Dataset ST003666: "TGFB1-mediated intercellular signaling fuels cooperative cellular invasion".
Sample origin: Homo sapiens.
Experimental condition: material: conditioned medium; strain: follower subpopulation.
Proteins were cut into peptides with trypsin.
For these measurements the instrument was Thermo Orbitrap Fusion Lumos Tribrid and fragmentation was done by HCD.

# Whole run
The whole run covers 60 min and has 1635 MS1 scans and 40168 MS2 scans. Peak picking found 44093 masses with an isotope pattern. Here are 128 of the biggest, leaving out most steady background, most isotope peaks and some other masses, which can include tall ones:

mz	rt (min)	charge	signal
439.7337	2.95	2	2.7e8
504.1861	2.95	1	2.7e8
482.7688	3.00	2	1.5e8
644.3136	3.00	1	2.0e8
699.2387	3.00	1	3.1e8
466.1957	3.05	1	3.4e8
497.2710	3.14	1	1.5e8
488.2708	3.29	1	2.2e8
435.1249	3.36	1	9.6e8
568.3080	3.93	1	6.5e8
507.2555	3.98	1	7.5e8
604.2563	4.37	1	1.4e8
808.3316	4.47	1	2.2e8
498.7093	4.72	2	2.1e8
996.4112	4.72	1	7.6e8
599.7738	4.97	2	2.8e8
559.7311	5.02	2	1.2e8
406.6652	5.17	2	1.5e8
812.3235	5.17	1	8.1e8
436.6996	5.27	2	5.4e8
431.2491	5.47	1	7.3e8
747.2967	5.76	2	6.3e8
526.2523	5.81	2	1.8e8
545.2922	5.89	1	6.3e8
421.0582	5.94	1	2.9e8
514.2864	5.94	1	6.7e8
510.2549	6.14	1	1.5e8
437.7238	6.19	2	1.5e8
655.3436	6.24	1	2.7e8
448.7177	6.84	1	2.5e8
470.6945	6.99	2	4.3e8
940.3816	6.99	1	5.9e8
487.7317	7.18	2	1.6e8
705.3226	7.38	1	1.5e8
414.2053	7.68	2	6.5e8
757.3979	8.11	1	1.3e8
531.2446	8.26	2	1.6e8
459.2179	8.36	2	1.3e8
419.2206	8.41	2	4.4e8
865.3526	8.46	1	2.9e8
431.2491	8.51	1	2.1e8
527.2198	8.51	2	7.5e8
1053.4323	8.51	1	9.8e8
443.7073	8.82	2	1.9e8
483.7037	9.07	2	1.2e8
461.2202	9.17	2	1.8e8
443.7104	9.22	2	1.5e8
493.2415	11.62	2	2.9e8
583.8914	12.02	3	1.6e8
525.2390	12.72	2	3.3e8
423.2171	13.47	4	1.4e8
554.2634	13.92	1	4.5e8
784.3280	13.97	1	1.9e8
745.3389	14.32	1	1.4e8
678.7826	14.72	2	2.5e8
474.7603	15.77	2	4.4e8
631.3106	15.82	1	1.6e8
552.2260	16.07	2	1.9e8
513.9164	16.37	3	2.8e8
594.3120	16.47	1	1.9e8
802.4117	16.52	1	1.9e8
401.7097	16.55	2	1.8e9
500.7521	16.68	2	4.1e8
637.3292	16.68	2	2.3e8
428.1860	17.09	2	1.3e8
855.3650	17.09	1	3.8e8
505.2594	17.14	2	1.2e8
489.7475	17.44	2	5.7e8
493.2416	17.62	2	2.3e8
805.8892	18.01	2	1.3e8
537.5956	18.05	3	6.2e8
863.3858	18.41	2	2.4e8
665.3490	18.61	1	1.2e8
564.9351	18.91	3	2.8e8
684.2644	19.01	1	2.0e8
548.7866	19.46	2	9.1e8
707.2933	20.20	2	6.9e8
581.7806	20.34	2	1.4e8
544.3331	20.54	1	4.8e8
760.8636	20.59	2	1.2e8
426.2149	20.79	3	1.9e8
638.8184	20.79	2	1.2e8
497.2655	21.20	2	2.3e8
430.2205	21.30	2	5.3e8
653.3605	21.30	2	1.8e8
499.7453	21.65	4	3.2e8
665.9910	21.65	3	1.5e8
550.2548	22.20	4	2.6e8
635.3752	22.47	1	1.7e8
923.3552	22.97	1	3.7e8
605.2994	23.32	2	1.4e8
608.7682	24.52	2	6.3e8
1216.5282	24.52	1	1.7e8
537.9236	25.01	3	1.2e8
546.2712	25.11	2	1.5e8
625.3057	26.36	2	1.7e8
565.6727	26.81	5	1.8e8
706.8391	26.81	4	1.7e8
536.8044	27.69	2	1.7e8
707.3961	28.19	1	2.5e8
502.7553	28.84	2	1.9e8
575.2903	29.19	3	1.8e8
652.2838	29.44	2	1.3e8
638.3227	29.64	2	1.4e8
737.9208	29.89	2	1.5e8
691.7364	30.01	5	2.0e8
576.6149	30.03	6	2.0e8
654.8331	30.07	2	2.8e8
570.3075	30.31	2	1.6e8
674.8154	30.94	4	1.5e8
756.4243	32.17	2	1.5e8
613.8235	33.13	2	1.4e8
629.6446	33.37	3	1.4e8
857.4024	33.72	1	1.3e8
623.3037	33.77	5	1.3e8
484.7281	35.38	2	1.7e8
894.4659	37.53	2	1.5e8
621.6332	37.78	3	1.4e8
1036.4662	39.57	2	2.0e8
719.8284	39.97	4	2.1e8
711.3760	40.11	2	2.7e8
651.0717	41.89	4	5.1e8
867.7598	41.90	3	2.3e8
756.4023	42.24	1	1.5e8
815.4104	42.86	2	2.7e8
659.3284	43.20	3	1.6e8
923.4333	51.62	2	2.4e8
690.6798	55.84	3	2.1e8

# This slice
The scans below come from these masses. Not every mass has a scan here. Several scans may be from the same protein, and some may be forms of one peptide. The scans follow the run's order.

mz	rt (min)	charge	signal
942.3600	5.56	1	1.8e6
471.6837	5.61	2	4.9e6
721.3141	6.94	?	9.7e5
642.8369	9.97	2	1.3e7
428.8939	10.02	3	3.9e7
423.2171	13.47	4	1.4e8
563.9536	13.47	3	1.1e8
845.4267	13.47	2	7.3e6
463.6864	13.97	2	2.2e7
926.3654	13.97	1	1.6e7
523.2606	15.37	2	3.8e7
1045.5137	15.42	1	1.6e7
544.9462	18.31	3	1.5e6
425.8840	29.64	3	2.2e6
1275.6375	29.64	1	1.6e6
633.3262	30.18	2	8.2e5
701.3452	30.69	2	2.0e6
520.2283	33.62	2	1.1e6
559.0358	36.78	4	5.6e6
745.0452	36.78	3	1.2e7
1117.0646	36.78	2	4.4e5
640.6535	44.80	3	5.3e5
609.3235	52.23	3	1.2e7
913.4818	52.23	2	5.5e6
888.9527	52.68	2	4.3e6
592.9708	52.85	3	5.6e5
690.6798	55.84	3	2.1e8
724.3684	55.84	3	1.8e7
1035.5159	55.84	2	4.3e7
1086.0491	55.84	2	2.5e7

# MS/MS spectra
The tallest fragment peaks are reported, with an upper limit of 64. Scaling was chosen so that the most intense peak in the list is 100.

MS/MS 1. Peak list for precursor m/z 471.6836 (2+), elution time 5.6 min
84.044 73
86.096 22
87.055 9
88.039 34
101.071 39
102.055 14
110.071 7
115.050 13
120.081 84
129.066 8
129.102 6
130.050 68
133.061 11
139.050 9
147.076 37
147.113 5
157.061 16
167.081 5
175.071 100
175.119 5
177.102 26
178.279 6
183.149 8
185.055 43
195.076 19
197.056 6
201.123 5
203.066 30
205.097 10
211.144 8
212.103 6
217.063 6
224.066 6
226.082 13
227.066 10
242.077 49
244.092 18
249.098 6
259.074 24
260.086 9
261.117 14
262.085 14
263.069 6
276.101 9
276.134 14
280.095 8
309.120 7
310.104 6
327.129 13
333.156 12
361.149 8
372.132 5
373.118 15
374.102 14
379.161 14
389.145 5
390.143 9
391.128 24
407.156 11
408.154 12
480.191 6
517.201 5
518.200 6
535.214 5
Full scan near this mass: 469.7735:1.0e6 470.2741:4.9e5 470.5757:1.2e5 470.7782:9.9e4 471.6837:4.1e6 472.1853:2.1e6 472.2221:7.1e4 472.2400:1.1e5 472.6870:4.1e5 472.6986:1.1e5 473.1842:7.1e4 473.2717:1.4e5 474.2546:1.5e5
Annotated peaks: [(84.044, "immonium Q-NH3"), (87.055, "immonium N"), (88.039, "a1"), (101.071, "immonium Q"), (120.081, "immonium F"), (129.066, "y1-H2O"), (130.050, "y1-NH3"), (147.076, "y1"), (175.071, "a2"), (177.102, "internal GF-CO"), (185.055, "b2-H2O"), (203.066, "b2"), (205.097, "internal GF"), (242.077, "b3-H2O"), (244.092, "y2-NH3"), (260.086, "b3"), (261.117, "y2"), (262.085, "internal M(ox)N"), (276.101, "internal QM(ox)"), (276.134, "internal FQ"), (333.156, "internal GFQ"), (379.161, "a4"), (389.145, "b4-H2O"), (390.143, "y3-H2O"), (391.128, "y3-NH3"), (407.156, "b4"), (408.154, "y3"), (480.191, "internal GFQM(ox)"), (517.201, "b5-H2O"), (518.200, "y4-H2O"), (535.214, "b5")]
Candidates, best first:
1. DSGFQM(ox)NQ [firm, 99%]
Protein: Serotransferrin (TF, P02787)

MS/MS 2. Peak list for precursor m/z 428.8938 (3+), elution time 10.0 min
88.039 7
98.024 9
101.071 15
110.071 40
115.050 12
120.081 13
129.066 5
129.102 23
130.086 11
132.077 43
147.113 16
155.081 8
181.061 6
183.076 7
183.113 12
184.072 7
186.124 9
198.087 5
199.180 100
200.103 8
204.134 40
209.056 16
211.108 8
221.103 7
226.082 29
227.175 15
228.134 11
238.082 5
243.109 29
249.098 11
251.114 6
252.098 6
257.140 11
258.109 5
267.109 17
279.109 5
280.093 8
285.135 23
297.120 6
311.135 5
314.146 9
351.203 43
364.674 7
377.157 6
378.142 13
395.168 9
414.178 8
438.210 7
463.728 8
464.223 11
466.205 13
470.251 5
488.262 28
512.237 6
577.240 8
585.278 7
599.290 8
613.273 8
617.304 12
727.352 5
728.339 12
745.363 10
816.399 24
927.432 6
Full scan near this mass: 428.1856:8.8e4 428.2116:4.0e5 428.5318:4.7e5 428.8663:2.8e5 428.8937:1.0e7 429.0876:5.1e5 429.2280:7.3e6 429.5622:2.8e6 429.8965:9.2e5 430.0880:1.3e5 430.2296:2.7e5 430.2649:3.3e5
Annotated peaks: [(101.071, "immonium Q"), (110.071, "immonium H"), (120.081, "immonium F"), (129.102, "y1-H2O"), (130.086, "y1-NH3"), (147.113, "y1"), (186.124, "y2-H2O"), (199.180, "a2"), (200.103, "internal QA"), (204.134, "y2"), (227.175, "b2"), (228.134, "internal LN"), (243.109, "internal NQ"), (249.098, "internal EH-H2O"), (257.140, "internal HF-CO"), (258.109, "internal QE"), (267.109, "internal EH"), (285.135, "internal HF"), (314.146, "internal NQA"), (351.203, "y3"), (364.674, "y6-NH3(2+)"), (377.157, "internal QEH-H2O"), (395.168, "internal QEH"), (414.178, "internal EHF"), (463.728, "y8-H2O(2+)"), (464.223, "y8-NH3(2+)"), (466.205, "internal AQEH"), (470.251, "y4-H2O"), (488.262, "y4"), (599.290, "y5-H2O"), (617.304, "y5"), (727.352, "y6-H2O"), (728.339, "y6-NH3"), (745.363, "y6"), (816.399, "y7"), (927.432, "y8-NH3")]
Candidates, best first:
1. LLNQAQEHFGK [firm, 99%]
Protein: Serotransferrin (TF, P02787)

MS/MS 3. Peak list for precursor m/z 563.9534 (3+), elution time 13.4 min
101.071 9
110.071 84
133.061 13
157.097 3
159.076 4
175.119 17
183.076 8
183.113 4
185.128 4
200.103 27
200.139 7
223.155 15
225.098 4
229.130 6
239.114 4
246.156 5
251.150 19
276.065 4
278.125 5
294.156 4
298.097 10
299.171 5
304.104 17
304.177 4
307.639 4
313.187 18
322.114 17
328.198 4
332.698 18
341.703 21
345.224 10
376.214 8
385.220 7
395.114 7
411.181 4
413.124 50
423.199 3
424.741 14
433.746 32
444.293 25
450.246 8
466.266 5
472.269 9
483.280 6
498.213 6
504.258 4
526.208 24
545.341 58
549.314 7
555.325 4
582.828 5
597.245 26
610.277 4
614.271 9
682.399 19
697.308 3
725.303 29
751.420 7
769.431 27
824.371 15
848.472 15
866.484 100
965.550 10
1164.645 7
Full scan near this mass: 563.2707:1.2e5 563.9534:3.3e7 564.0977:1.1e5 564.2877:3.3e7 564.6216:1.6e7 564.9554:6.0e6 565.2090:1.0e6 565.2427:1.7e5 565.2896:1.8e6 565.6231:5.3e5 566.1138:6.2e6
Annotated peaks: [(101.071, "immonium Q"), (110.071, "immonium H"), (175.119, "y1"), (185.128, "internal LA"), (200.103, "internal AQ"), (223.155, "internal HL-CO"), (225.098, "internal SH"), (229.130, "y2-NH3"), (239.114, "internal HT"), (246.156, "y2"), (251.150, "internal HL"), (276.065, "b2"), (298.097, "internal C(cam)H"), (299.171, "internal AQV"), (313.187, "internal LAQ"), (328.198, "y3-NH3"), (332.698, "y6-H2O(2+)"), (341.703, "y6(2+)"), (345.224, "y3"), (376.214, "y7-H2O(2+)"), (385.220, "y7(2+)"), (395.114, "b3-H2O"), (411.181, "internal C(cam)HL"), (413.124, "b3"), (423.199, "internal PSHT"), (424.741, "y8-H2O(2+)"), (433.746, "y8(2+)"), (444.293, "y4"), (450.246, "internal HLAQ"), (472.269, "y13(3+)"), (483.280, "y9(2+)"), (498.213, "a4"), (526.208, "b4"), (545.341, "y5"), (582.828, "y11(2+)"), (597.245, "b5"), (682.399, "y6"), (697.308, "a6"), (725.303, "b6"), (751.420, "y7-H2O"), (769.431, "y7"), (824.371, "b7"), (848.472, "y8-H2O"), (866.484, "y8"), (965.550, "y9"), (1164.645, "y11")]
Candidates, best first:
1. DC(cam)HLAQVPSHTVVAR [firm, 99%]
Protein: Serotransferrin (TF, P02787)

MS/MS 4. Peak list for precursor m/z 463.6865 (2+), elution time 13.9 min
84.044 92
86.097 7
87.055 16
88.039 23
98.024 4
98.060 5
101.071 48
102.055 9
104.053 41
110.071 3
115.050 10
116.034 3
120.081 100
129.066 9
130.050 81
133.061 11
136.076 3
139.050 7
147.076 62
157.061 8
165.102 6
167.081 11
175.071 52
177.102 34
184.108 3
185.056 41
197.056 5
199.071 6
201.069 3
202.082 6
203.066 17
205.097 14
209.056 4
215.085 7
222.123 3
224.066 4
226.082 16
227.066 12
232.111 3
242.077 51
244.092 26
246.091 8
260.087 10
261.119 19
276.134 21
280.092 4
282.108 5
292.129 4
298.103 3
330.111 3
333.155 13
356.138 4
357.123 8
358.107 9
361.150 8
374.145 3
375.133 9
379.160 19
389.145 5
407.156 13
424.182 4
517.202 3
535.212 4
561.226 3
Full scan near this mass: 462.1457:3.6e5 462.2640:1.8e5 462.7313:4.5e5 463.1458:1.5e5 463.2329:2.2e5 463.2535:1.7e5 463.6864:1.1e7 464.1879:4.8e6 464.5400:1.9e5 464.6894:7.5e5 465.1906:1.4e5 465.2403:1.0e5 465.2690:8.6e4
Compared with scan 1, the neutral mass is about 15.99 Da lighter. Shared peaks include scan 1's b2, b3, b4, b5, y1 and y2.
Annotated peaks: [(84.044, "immonium Q-NH3"), (87.055, "immonium N"), (88.039, "a1"), (101.071, "immonium Q"), (104.053, "immonium M"), (120.081, "immonium F"), (129.066, "y1-H2O"), (130.050, "y1-NH3"), (147.076, "y1"), (175.071, "a2"), (177.102, "internal GF-CO"), (185.056, "b2-H2O"), (203.066, "b2"), (205.097, "internal GF"), (242.077, "b3-H2O"), (244.092, "y2-NH3"), (246.091, "internal MN"), (260.087, "b3"), (261.119, "y2"), (276.134, "internal FQ"), (292.129, "internal SGF"), (333.155, "internal GFQ"), (375.133, "y3-NH3"), (379.160, "a4"), (389.145, "b4-H2O"), (407.156, "b4"), (517.202, "b5-H2O"), (535.212, "b5")]
Candidates, best first:
1. DSGFQMNQ [firm, 99%]
Protein: Serotransferrin (TF, P02787)

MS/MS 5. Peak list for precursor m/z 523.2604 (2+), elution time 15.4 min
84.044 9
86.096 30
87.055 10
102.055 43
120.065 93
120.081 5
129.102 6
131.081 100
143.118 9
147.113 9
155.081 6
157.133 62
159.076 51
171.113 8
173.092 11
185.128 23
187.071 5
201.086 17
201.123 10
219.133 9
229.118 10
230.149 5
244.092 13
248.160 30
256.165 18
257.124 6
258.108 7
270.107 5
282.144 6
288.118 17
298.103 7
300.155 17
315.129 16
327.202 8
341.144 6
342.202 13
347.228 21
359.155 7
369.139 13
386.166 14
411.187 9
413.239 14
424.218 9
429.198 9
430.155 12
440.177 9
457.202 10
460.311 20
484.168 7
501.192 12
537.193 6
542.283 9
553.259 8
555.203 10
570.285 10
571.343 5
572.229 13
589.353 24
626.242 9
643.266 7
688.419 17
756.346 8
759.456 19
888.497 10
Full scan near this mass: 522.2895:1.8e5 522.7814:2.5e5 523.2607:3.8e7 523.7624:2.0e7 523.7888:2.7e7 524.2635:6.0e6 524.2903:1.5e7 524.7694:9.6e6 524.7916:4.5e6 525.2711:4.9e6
Annotated peaks: [(84.044, "immonium E-H2O"), (86.096, "immonium L/I"), (87.055, "immonium N"), (102.055, "y1-H2O"), (120.065, "y1"), (157.133, "a2"), (185.128, "b2"), (201.123, "y2-H2O"), (219.133, "y2"), (256.165, "b3"), (257.124, "internal AAN"), (258.108, "internal ADA"), (315.129, "internal ANE"), (327.202, "b4"), (386.166, "internal AANE"), (424.218, "b5-NH3"), (430.155, "internal NEAD"), (553.259, "b6-NH3"), (570.285, "b6"), (756.346, "b8")]
Candidates, best first:
1. AIAANEADAVT [firm, 99%]
Protein: Serotransferrin (TF, P02787)

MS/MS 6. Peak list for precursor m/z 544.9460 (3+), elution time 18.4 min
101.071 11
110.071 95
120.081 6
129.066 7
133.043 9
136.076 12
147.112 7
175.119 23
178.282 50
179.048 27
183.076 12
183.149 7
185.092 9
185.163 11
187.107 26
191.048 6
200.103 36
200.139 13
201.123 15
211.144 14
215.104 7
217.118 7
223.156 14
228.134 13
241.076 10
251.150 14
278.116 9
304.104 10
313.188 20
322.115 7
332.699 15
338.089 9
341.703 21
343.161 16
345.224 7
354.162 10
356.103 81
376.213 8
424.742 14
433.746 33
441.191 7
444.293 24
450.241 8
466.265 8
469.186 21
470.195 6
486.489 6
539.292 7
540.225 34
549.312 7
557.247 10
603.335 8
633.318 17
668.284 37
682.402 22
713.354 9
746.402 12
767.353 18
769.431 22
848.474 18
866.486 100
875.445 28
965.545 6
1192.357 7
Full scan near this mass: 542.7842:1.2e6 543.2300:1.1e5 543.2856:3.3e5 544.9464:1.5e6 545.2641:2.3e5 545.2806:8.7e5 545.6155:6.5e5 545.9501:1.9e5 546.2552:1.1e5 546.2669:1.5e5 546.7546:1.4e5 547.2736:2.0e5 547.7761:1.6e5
Compared with scan 3, this peptide measures about 57.02 Da lighter. Shared peaks include that scan's y3, y4, y6, y6(2+), y7, y8, y8(2+) and y9. Moved by the same mass: scan 3's b3 to 356.103, b4 to 469.186, b5 to 540.225, b6 to 668.284, b7 to 767.353.
Annotated peaks: [(101.071, "immonium Q"), (110.071, "immonium H"), (175.119, "y1"), (185.092, "internal PS"), (191.048, "a2"), (200.103, "internal AQ"), (200.139, "internal QV-CO"), (201.123, "internal TV"), (223.156, "internal HL-CO"), (228.134, "internal QV"), (241.076, "internal CH"), (251.150, "internal HL"), (313.188, "internal LAQ"), (332.699, "y6-H2O(2+)"), (338.089, "b3-H2O"), (341.703, "y6(2+)"), (345.224, "y3"), (354.162, "internal CHL"), (356.103, "b3"), (376.213, "y7-H2O(2+)"), (424.742, "y8-H2O(2+)"), (433.746, "y8(2+)"), (441.191, "a4"), (444.293, "y4"), (469.186, "b4"), (540.225, "b5"), (668.284, "b6"), (682.402, "y6"), (767.353, "b7"), (769.431, "y7"), (848.474, "y8-H2O"), (866.486, "y8"), (965.545, "y9")]
Candidates, best first:
1. DCHLAQVPSHTVVAR [firm, 99%]
Protein: Serotransferrin (TF, P02787)

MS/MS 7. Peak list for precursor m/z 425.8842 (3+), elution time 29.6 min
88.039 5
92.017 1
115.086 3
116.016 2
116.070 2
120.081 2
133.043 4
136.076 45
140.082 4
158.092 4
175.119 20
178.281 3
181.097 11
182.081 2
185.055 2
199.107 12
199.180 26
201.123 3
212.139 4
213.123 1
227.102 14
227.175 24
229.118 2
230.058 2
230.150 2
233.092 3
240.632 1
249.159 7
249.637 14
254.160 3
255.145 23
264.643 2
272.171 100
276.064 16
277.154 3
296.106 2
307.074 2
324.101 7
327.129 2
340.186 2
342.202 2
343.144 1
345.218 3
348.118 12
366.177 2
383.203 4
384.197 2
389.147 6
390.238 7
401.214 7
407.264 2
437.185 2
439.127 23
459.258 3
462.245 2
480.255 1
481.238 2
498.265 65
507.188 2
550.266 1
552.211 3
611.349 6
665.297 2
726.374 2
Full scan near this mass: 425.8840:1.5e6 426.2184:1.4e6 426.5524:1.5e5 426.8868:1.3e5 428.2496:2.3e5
Annotated peaks: [(88.039, "immonium D"), (133.043, "immonium C(cam)"), (136.076, "immonium Y"), (158.092, "y1-NH3"), (175.119, "y1"), (199.107, "internal PE-CO"), (199.180, "a2"), (201.123, "internal DL-CO"), (227.102, "internal PE"), (227.175, "b2"), (229.118, "internal DL"), (240.632, "y4-H2O(2+)"), (249.159, "internal LY-CO"), (249.637, "y4(2+)"), (254.160, "y2-H2O"), (255.145, "y2-NH3"), (272.171, "y2"), (276.064, "internal C(cam)D"), (277.154, "internal LY"), (296.106, "internal YC(cam)-CO"), (324.101, "internal YC(cam)"), (340.186, "internal LPE"), (383.203, "y3-H2O"), (389.147, "internal C(cam)DL"), (390.238, "b3"), (401.214, "y3"), (437.185, "internal LYC(cam)"), (439.127, "internal YC(cam)D"), (480.255, "y4-H2O"), (481.238, "y4-NH3"), (498.265, "y4"), (550.266, "b4"), (552.211, "internal LYC(cam)D"), (611.349, "y5"), (665.297, "b5"), (726.374, "y6")]
Candidates, best first:
1. LLYC(cam)DLPEPR [firm, 99%]
Protein: Serotransferrin (TF, P02787)

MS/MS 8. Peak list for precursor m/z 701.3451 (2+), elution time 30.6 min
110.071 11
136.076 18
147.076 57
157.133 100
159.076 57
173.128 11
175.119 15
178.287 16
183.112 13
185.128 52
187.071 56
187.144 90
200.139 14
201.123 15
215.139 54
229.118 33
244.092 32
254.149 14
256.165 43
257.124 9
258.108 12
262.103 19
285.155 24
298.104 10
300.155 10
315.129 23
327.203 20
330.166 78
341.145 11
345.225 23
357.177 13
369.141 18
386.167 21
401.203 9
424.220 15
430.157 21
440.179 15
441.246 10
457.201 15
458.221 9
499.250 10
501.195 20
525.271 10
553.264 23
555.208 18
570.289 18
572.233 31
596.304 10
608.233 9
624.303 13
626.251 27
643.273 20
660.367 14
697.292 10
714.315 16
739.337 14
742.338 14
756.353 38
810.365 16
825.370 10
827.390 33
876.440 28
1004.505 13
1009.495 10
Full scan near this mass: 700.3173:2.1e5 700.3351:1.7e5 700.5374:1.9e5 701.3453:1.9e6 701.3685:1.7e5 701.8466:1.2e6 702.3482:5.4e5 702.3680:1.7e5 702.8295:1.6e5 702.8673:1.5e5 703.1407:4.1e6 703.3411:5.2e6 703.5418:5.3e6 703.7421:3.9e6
Against scan 5, this peptide measures about 356.17 Da heavier. Recurring here: that scan's b2, b3, b4, b6 and b8.
Annotated peaks: [(147.076, "y2"), (157.133, "a2"), (185.128, "b2"), (244.092, "y3-H2O"), (256.165, "b3"), (257.124, "internal AAN"), (258.108, "internal ADA"), (262.103, "y3"), (300.155, "internal LDA"), (315.129, "internal ANE"), (327.203, "b4"), (330.166, "internal TLD"), (357.177, "y4-H2O"), (386.167, "internal AANE"), (401.203, "internal TLDA"), (424.220, "b5-NH3"), (430.157, "internal NEAD"), (441.246, "b5"), (458.221, "y5-H2O"), (553.264, "b6-NH3"), (570.289, "b6"), (624.303, "b7-NH3"), (756.353, "b8"), (810.365, "b9-NH3"), (827.390, "b9"), (1009.495, "b11-H2O")]
Candidates, best first:
1. AIAANEADAVTLDAG [firm, 99%]
Protein: Serotransferrin (TF, P02787)

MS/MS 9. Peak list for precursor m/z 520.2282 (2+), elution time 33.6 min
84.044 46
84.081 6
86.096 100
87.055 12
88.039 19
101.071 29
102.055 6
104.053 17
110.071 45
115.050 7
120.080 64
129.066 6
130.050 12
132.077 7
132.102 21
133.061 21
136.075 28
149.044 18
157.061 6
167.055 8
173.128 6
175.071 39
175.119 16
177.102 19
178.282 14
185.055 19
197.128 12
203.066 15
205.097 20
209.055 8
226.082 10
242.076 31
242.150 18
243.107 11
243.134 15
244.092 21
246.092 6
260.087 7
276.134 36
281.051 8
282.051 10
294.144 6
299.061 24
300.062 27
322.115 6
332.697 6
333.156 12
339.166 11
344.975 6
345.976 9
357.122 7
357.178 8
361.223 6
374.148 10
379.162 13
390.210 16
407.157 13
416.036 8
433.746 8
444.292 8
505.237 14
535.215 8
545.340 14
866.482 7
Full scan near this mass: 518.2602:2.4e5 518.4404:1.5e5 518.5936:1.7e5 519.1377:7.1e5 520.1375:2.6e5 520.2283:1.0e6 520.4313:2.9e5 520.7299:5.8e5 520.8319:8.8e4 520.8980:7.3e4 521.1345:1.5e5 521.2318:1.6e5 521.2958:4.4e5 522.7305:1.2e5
Relative to scan 4, the neutral mass is about 113.08 Da heavier. Recurring here: scan 4's b2, b3, b4 and b5.
Annotated peaks: [(84.044, "immonium Q-NH3"), (86.096, "immonium L/I"), (87.055, "immonium N"), (88.039, "a1"), (101.071, "immonium Q"), (104.053, "immonium M"), (120.080, "immonium F"), (132.102, "y1"), (175.071, "a2"), (185.055, "b2-H2O"), (203.066, "b2"), (242.076, "b3-H2O"), (242.150, "y2-H2O"), (243.134, "y2-NH3"), (260.087, "b3"), (333.156, "internal GFQ"), (357.178, "y3-NH3"), (374.148, "internal QMN"), (379.162, "a4"), (407.157, "b4"), (535.215, "b5")]
Candidates, best first:
1. DSGFQMNQL [firm, 98%]
Protein: Serotransferrin (TF, P02787)

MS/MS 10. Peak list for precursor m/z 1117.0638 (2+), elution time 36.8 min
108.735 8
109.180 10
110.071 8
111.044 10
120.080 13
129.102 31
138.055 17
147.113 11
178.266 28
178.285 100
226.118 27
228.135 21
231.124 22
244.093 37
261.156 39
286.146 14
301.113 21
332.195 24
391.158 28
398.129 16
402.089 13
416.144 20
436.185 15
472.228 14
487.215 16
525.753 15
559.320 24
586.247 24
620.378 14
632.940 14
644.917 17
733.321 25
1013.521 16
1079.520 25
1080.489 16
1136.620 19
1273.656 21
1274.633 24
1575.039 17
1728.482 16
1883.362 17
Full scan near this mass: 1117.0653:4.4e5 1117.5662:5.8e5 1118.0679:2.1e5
Annotated peaks: [(110.071, "immonium H"), (120.080, "immonium F"), (129.102, "y1-H2O"), (147.113, "y1"), (244.093, "b3"), (261.156, "y2"), (301.113, "b4"), (332.195, "y3"), (391.158, "internal FEN"), (398.129, "b5-H2O"), (416.144, "b5"), (472.228, "b10-NH3(2+)"), (559.320, "y5"), (586.247, "b7"), (733.321, "b8"), (1079.520, "b11-H2O"), (1273.656, "y11")]
Candidates, best first:
1. DGAGDVAFVKHSTIFENLANK [firm, 99%]
Protein: Serotransferrin (TF, P02787)

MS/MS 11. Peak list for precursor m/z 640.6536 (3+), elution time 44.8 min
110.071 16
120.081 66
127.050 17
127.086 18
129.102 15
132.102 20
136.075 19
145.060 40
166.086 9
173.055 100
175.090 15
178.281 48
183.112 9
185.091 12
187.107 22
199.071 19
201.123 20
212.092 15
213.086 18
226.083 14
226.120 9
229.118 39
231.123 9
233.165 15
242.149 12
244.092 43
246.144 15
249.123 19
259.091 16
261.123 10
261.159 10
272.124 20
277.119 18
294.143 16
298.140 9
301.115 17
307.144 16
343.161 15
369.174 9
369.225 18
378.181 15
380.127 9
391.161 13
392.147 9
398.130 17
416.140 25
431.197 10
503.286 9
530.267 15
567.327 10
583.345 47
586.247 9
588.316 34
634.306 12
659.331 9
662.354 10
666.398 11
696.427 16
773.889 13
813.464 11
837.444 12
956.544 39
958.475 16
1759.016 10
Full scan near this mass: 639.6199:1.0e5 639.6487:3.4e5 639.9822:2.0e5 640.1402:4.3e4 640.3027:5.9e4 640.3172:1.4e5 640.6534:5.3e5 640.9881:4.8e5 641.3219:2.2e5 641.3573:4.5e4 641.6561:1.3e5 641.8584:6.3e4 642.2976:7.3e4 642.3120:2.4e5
Relative to scan 10, the neutral mass is about 313.17 Da lighter. Recurring here: that scan's b3, b4, b5 and b7. Moved by the same mass: that scan's y5 to 246.144 (y2 here).
Annotated peaks: [(110.071, "immonium H"), (120.081, "immonium F"), (132.102, "y1"), (145.060, "a2"), (173.055, "b2"), (226.083, "b3-H2O"), (229.118, "y2-NH3"), (244.092, "b3"), (246.144, "y2"), (272.124, "internal GDV"), (301.115, "b4"), (343.161, "internal AGDV"), (391.161, "internal FEN"), (398.130, "b5-H2O"), (416.140, "b5"), (586.247, "b7"), (634.306, "b13-H2O(2+)")]
Candidates, best first:
1. DGAGDVAFVKHSTIFENL [good, 90%]
Protein: Serotransferrin (TF, P02787)

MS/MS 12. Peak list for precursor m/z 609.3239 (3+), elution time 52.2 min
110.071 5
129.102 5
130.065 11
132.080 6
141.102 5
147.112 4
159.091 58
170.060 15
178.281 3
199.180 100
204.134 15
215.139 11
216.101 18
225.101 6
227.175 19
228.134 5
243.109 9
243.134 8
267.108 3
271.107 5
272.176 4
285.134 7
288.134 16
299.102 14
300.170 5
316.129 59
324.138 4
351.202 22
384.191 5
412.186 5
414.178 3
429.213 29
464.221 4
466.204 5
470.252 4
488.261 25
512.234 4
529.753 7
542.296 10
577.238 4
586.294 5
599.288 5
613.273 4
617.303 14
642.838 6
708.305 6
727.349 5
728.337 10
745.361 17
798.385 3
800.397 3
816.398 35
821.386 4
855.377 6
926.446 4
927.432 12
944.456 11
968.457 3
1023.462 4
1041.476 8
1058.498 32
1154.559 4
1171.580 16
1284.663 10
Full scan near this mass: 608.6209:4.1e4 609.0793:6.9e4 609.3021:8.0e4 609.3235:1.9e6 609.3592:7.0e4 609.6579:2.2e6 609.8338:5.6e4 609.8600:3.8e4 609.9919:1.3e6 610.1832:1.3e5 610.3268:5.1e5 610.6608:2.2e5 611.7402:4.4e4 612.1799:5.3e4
Against scan 2, this peptide measures about 541.29 Da heavier. Recurring here: that scan's b2, y1, y2, y3, y4, y5, y6 and y7.
Annotated peaks: [(110.071, "immonium H"), (129.102, "y1-H2O"), (147.112, "y1"), (159.091, "immonium W"), (199.180, "a2"), (204.134, "y2"), (215.139, "internal EL-CO"), (227.175, "b2"), (228.134, "internal LN"), (243.109, "internal NQ"), (243.134, "internal EL"), (267.108, "internal EH"), (272.176, "internal IW-CO"), (285.134, "internal HF"), (288.134, "internal WE-CO"), (300.170, "internal IW"), (316.129, "internal WE"), (351.202, "y3"), (414.178, "internal EHF"), (429.213, "internal IWE"), (464.221, "y8-NH3(2+)"), (466.204, "internal AQEH"), (470.252, "y4-H2O"), (488.261, "y4"), (529.753, "y9(2+)"), (542.296, "b4"), (586.294, "y10(2+)"), (599.288, "y5-H2O"), (617.303, "y5"), (642.838, "y11(2+)"), (727.349, "y6-H2O"), (728.337, "y6-NH3"), (745.361, "y6"), (798.385, "y7-H2O"), (800.397, "y13(2+)"), (816.398, "y7"), (926.446, "y8-H2O"), (927.432, "y8-NH3"), (944.456, "y8"), (1041.476, "y9-NH3"), (1058.498, "y9"), (1154.559, "y10-NH3"), (1171.580, "y10"), (1284.663, "y11")]
Candidates, best first:
1. LIWELLNQAQEHFGK [firm, 99%]
Protein: Serotransferrin (TF, P02787)

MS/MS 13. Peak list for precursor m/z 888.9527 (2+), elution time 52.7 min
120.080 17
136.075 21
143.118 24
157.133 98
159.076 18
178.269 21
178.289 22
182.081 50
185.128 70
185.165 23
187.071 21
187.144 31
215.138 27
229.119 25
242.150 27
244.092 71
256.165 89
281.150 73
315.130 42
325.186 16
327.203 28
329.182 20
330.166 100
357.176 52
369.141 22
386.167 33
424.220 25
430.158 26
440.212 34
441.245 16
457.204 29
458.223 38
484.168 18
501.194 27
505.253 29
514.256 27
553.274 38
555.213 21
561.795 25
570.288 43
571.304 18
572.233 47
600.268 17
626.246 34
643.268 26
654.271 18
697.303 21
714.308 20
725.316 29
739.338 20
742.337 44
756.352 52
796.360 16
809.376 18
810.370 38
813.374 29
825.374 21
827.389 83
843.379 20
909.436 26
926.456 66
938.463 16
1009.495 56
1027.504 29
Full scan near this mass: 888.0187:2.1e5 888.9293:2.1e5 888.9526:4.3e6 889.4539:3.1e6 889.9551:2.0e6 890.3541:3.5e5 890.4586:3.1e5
Relative to scan 8, the neutral mass is about 375.22 Da heavier. Shared peaks include scan 8's b2, b3, b4, b5, b6, b8 and b9.
Annotated peaks: [(136.075, "immonium Y"), (157.133, "a2"), (159.076, "internal AD-CO"), (182.081, "y1"), (185.128, "b2"), (187.071, "internal AD"), (187.144, "internal TL-CO"), (215.138, "internal TL"), (229.119, "internal LD"), (242.150, "internal AGL"), (244.092, "internal NE"), (256.165, "b3"), (281.150, "y2"), (315.130, "internal ANE"), (327.203, "b4"), (330.166, "internal TLD"), (357.176, "internal ADAV"), (386.167, "internal AANE"), (424.220, "b5-NH3"), (430.158, "internal NEAD"), (441.245, "b5"), (570.288, "b6"), (756.352, "b8"), (809.376, "b9-H2O"), (810.370, "b9-NH3"), (827.389, "b9"), (909.436, "b10-NH3"), (926.456, "b10"), (1009.495, "b11-H2O"), (1027.504, "b11")]
Candidates, best first:
1. AIAANEADAVTLDAGLVY [firm, 99%]
Protein: Serotransferrin (TF, P02787)

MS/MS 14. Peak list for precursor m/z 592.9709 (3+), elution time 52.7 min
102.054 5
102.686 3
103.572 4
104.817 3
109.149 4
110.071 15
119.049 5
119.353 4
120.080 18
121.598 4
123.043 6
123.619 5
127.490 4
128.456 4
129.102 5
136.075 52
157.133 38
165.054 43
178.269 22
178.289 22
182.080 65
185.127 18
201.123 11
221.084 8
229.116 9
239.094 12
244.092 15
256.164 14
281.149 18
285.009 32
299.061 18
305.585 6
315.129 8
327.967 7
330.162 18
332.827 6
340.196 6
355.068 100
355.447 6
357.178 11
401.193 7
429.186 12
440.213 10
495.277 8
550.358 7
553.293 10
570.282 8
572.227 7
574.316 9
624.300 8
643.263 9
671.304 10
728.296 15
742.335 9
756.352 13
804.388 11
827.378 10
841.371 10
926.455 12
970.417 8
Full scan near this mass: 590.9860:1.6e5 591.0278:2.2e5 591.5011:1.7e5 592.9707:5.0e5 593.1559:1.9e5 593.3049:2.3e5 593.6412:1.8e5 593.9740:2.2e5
Same neutral mass as scan 13, in a different charge state and at about the same time. Recurring here: scan 13's b2, b3, b6, b8, b9, b10, y1 and y2.
Annotated peaks: [(102.054, "immonium E"), (136.075, "immonium Y"), (157.133, "a2"), (182.080, "y1"), (185.127, "b2"), (244.092, "internal DAG"), (256.164, "b3"), (281.149, "y2"), (315.129, "internal ANE"), (330.162, "internal TLD"), (357.178, "internal ADAV"), (570.282, "b6"), (624.300, "b7-NH3"), (756.352, "b8"), (827.378, "b9"), (926.455, "b10")]
Candidates, best first:
1. AIAANEADAVTLDAGLVY [good, 90%]
Protein: Serotransferrin (TF, P02787)

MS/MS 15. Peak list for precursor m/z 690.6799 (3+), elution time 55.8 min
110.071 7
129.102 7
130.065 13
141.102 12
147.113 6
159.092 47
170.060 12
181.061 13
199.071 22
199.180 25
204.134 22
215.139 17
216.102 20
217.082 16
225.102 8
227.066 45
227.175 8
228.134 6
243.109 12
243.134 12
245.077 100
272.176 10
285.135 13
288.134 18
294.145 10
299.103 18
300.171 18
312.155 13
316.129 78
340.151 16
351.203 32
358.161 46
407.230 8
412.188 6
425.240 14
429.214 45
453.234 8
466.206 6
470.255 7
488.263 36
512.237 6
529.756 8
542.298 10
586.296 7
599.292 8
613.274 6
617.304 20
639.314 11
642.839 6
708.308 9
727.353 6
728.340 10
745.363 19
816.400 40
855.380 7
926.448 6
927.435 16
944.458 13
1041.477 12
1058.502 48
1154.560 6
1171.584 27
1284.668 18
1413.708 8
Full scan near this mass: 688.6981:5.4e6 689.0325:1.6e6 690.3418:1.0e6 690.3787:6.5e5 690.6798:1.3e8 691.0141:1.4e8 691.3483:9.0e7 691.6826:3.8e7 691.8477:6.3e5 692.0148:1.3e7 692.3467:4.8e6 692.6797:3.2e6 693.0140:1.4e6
Compared with scan 12, the neutral mass is about 244.07 Da heavier. The peaks in common include scan 12's y7, y8, y9, y9(2+), y10, y10(2+), y11 and y11(2+).
Annotated peaks: [(110.071, "immonium H"), (129.102, "y1-H2O"), (147.113, "y1"), (159.092, "immonium W"), (199.180, "internal LI-CO"), (204.134, "y2"), (215.139, "internal EL-CO"), (217.082, "a2"), (227.066, "b2-H2O"), (227.175, "internal LI"), (228.134, "internal LN"), (243.109, "internal NQ"), (243.134, "internal EL"), (245.077, "b2"), (272.176, "internal IW-CO"), (285.135, "internal HF"), (288.134, "internal WE-CO"), (300.171, "internal IW"), (316.129, "internal WE"), (340.151, "b3-H2O"), (351.203, "y3"), (358.161, "b3"), (429.214, "internal IWE"), (453.234, "b4-H2O"), (466.206, "internal AQEH"), (470.255, "y4-H2O"), (488.263, "y4"), (529.756, "y9(2+)"), (542.298, "internal LIWE"), (586.296, "y10(2+)"), (599.292, "y5-H2O"), (617.304, "y5"), (639.314, "b5-H2O"), (642.839, "y11(2+)"), (727.353, "y6-H2O"), (728.340, "y6-NH3"), (745.363, "y6"), (816.400, "y7"), (926.448, "y8-H2O"), (927.435, "y8-NH3"), (944.458, "y8"), (1041.477, "y9-NH3"), (1058.502, "y9"), (1154.560, "y10-NH3"), (1171.584, "y10"), (1284.668, "y11"), (1413.708, "y12")]
Candidates, best first:
1. EDLIWELLNQAQEHFGK [firm, 99%]
Protein: Serotransferrin (TF, P02787)

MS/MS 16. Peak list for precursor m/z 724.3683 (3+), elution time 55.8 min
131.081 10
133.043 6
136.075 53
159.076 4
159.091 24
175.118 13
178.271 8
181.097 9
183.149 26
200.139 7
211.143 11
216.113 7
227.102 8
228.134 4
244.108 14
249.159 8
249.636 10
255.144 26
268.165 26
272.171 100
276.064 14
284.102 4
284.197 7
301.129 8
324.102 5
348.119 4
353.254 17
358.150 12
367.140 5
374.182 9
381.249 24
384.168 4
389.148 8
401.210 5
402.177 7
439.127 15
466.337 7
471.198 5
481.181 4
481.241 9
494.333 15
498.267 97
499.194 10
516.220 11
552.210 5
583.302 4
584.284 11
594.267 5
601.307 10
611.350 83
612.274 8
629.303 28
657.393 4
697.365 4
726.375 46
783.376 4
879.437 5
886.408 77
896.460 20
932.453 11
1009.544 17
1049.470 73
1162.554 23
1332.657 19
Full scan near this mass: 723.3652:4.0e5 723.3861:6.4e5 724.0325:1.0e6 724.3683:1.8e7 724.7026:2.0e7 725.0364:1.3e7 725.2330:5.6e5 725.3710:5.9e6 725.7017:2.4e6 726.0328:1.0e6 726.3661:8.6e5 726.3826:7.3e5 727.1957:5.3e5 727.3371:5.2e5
Relative to scan 7, this peptide measures about 895.45 Da heavier. Shared peaks include scan 7's y1, y2, y3, y4, y4(2+), y5 and y6.
Annotated peaks: [(131.081, "a2"), (133.043, "immonium C(cam)"), (136.075, "immonium Y"), (159.076, "b2"), (159.091, "immonium W"), (175.118, "y1"), (183.149, "internal IP-CO"), (200.139, "internal NI-CO"), (211.143, "internal IP"), (216.113, "internal GW-CO"), (227.102, "internal PE"), (228.134, "internal NI"), (244.108, "internal GW"), (249.636, "y4(2+)"), (255.144, "y2-NH3"), (268.165, "internal PIG"), (272.171, "y2"), (276.064, "internal C(cam)D"), (284.197, "internal IGL"), (301.129, "internal WN"), (324.102, "internal YC(cam)"), (358.150, "internal GWN"), (374.182, "a4"), (381.249, "internal IPIG"), (384.168, "b4-H2O"), (389.148, "internal C(cam)DL"), (401.210, "y3"), (402.177, "b4"), (439.127, "internal YC(cam)D"), (481.241, "y4-NH3"), (494.333, "internal PIGLL"), (498.267, "y4"), (499.194, "b5-NH3"), (516.220, "b5"), (552.210, "internal LYC(cam)D"), (601.307, "a6"), (611.350, "y5"), (612.274, "b6-NH3"), (629.303, "b6"), (657.393, "internal PIGLLY"), (726.375, "y6"), (879.437, "b9-NH3"), (886.408, "y7"), (896.460, "b9"), (1009.544, "b10"), (1049.470, "y8"), (1162.554, "y9"), (1332.657, "y11")]
Candidates, best first:
1. SAGWNIPIGLLYC(cam)DLPEPR [firm, 99%]
Protein: Serotransferrin (TF, P02787)

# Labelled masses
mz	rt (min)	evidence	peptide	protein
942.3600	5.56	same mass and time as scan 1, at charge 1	DSGFQM(ox)NQ	TF
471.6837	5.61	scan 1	DSGFQM(ox)NQ	TF
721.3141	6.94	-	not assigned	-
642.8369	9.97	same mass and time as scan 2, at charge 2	LLNQAQEHFGK	TF
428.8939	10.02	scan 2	LLNQAQEHFGK	TF
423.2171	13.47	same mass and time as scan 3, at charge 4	DC(cam)HLAQVPSHTVVAR	TF
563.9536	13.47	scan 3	DC(cam)HLAQVPSHTVVAR	TF
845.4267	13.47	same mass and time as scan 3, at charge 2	DC(cam)HLAQVPSHTVVAR	TF
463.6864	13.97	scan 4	DSGFQMNQ	TF
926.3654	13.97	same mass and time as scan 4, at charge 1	DSGFQMNQ	TF
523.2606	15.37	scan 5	AIAANEADAVT	TF
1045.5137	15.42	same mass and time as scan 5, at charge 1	AIAANEADAVT	TF
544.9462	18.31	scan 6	DCHLAQVPSHTVVAR	TF
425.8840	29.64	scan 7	LLYC(cam)DLPEPR	TF
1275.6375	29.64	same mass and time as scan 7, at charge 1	LLYC(cam)DLPEPR	TF
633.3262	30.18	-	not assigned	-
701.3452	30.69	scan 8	AIAANEADAVTLDAG	TF
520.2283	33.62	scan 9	DSGFQMNQL	TF
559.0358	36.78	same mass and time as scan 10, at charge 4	DGAGDVAFVKHSTIFENLANK	TF
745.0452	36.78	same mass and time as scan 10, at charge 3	DGAGDVAFVKHSTIFENLANK	TF
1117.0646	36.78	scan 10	DGAGDVAFVKHSTIFENLANK	TF
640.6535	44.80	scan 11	DGAGDVAFVKHSTIFENL	TF
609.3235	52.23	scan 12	LIWELLNQAQEHFGK	TF
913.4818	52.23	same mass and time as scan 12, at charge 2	LIWELLNQAQEHFGK	TF
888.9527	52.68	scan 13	AIAANEADAVTLDAGLVY	TF
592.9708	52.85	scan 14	AIAANEADAVTLDAGLVY	TF
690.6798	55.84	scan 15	EDLIWELLNQAQEHFGK	TF
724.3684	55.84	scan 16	SAGWNIPIGLLYC(cam)DLPEPR	TF
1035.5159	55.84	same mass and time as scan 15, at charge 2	EDLIWELLNQAQEHFGK	TF
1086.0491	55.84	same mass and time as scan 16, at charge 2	SAGWNIPIGLLYC(cam)DLPEPR	TF

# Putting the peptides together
- Scans 1, 2, 3, 4, 5, 6, 7, 8, 9, 10, 11, 12, 13, 14, 15 and 16: 13 peptides of Serotransferrin (TF, P02787). These scans cover residues 70-87, 123-131, 144-162, 216-236, 259-273 and 279-295 of its 698 residues.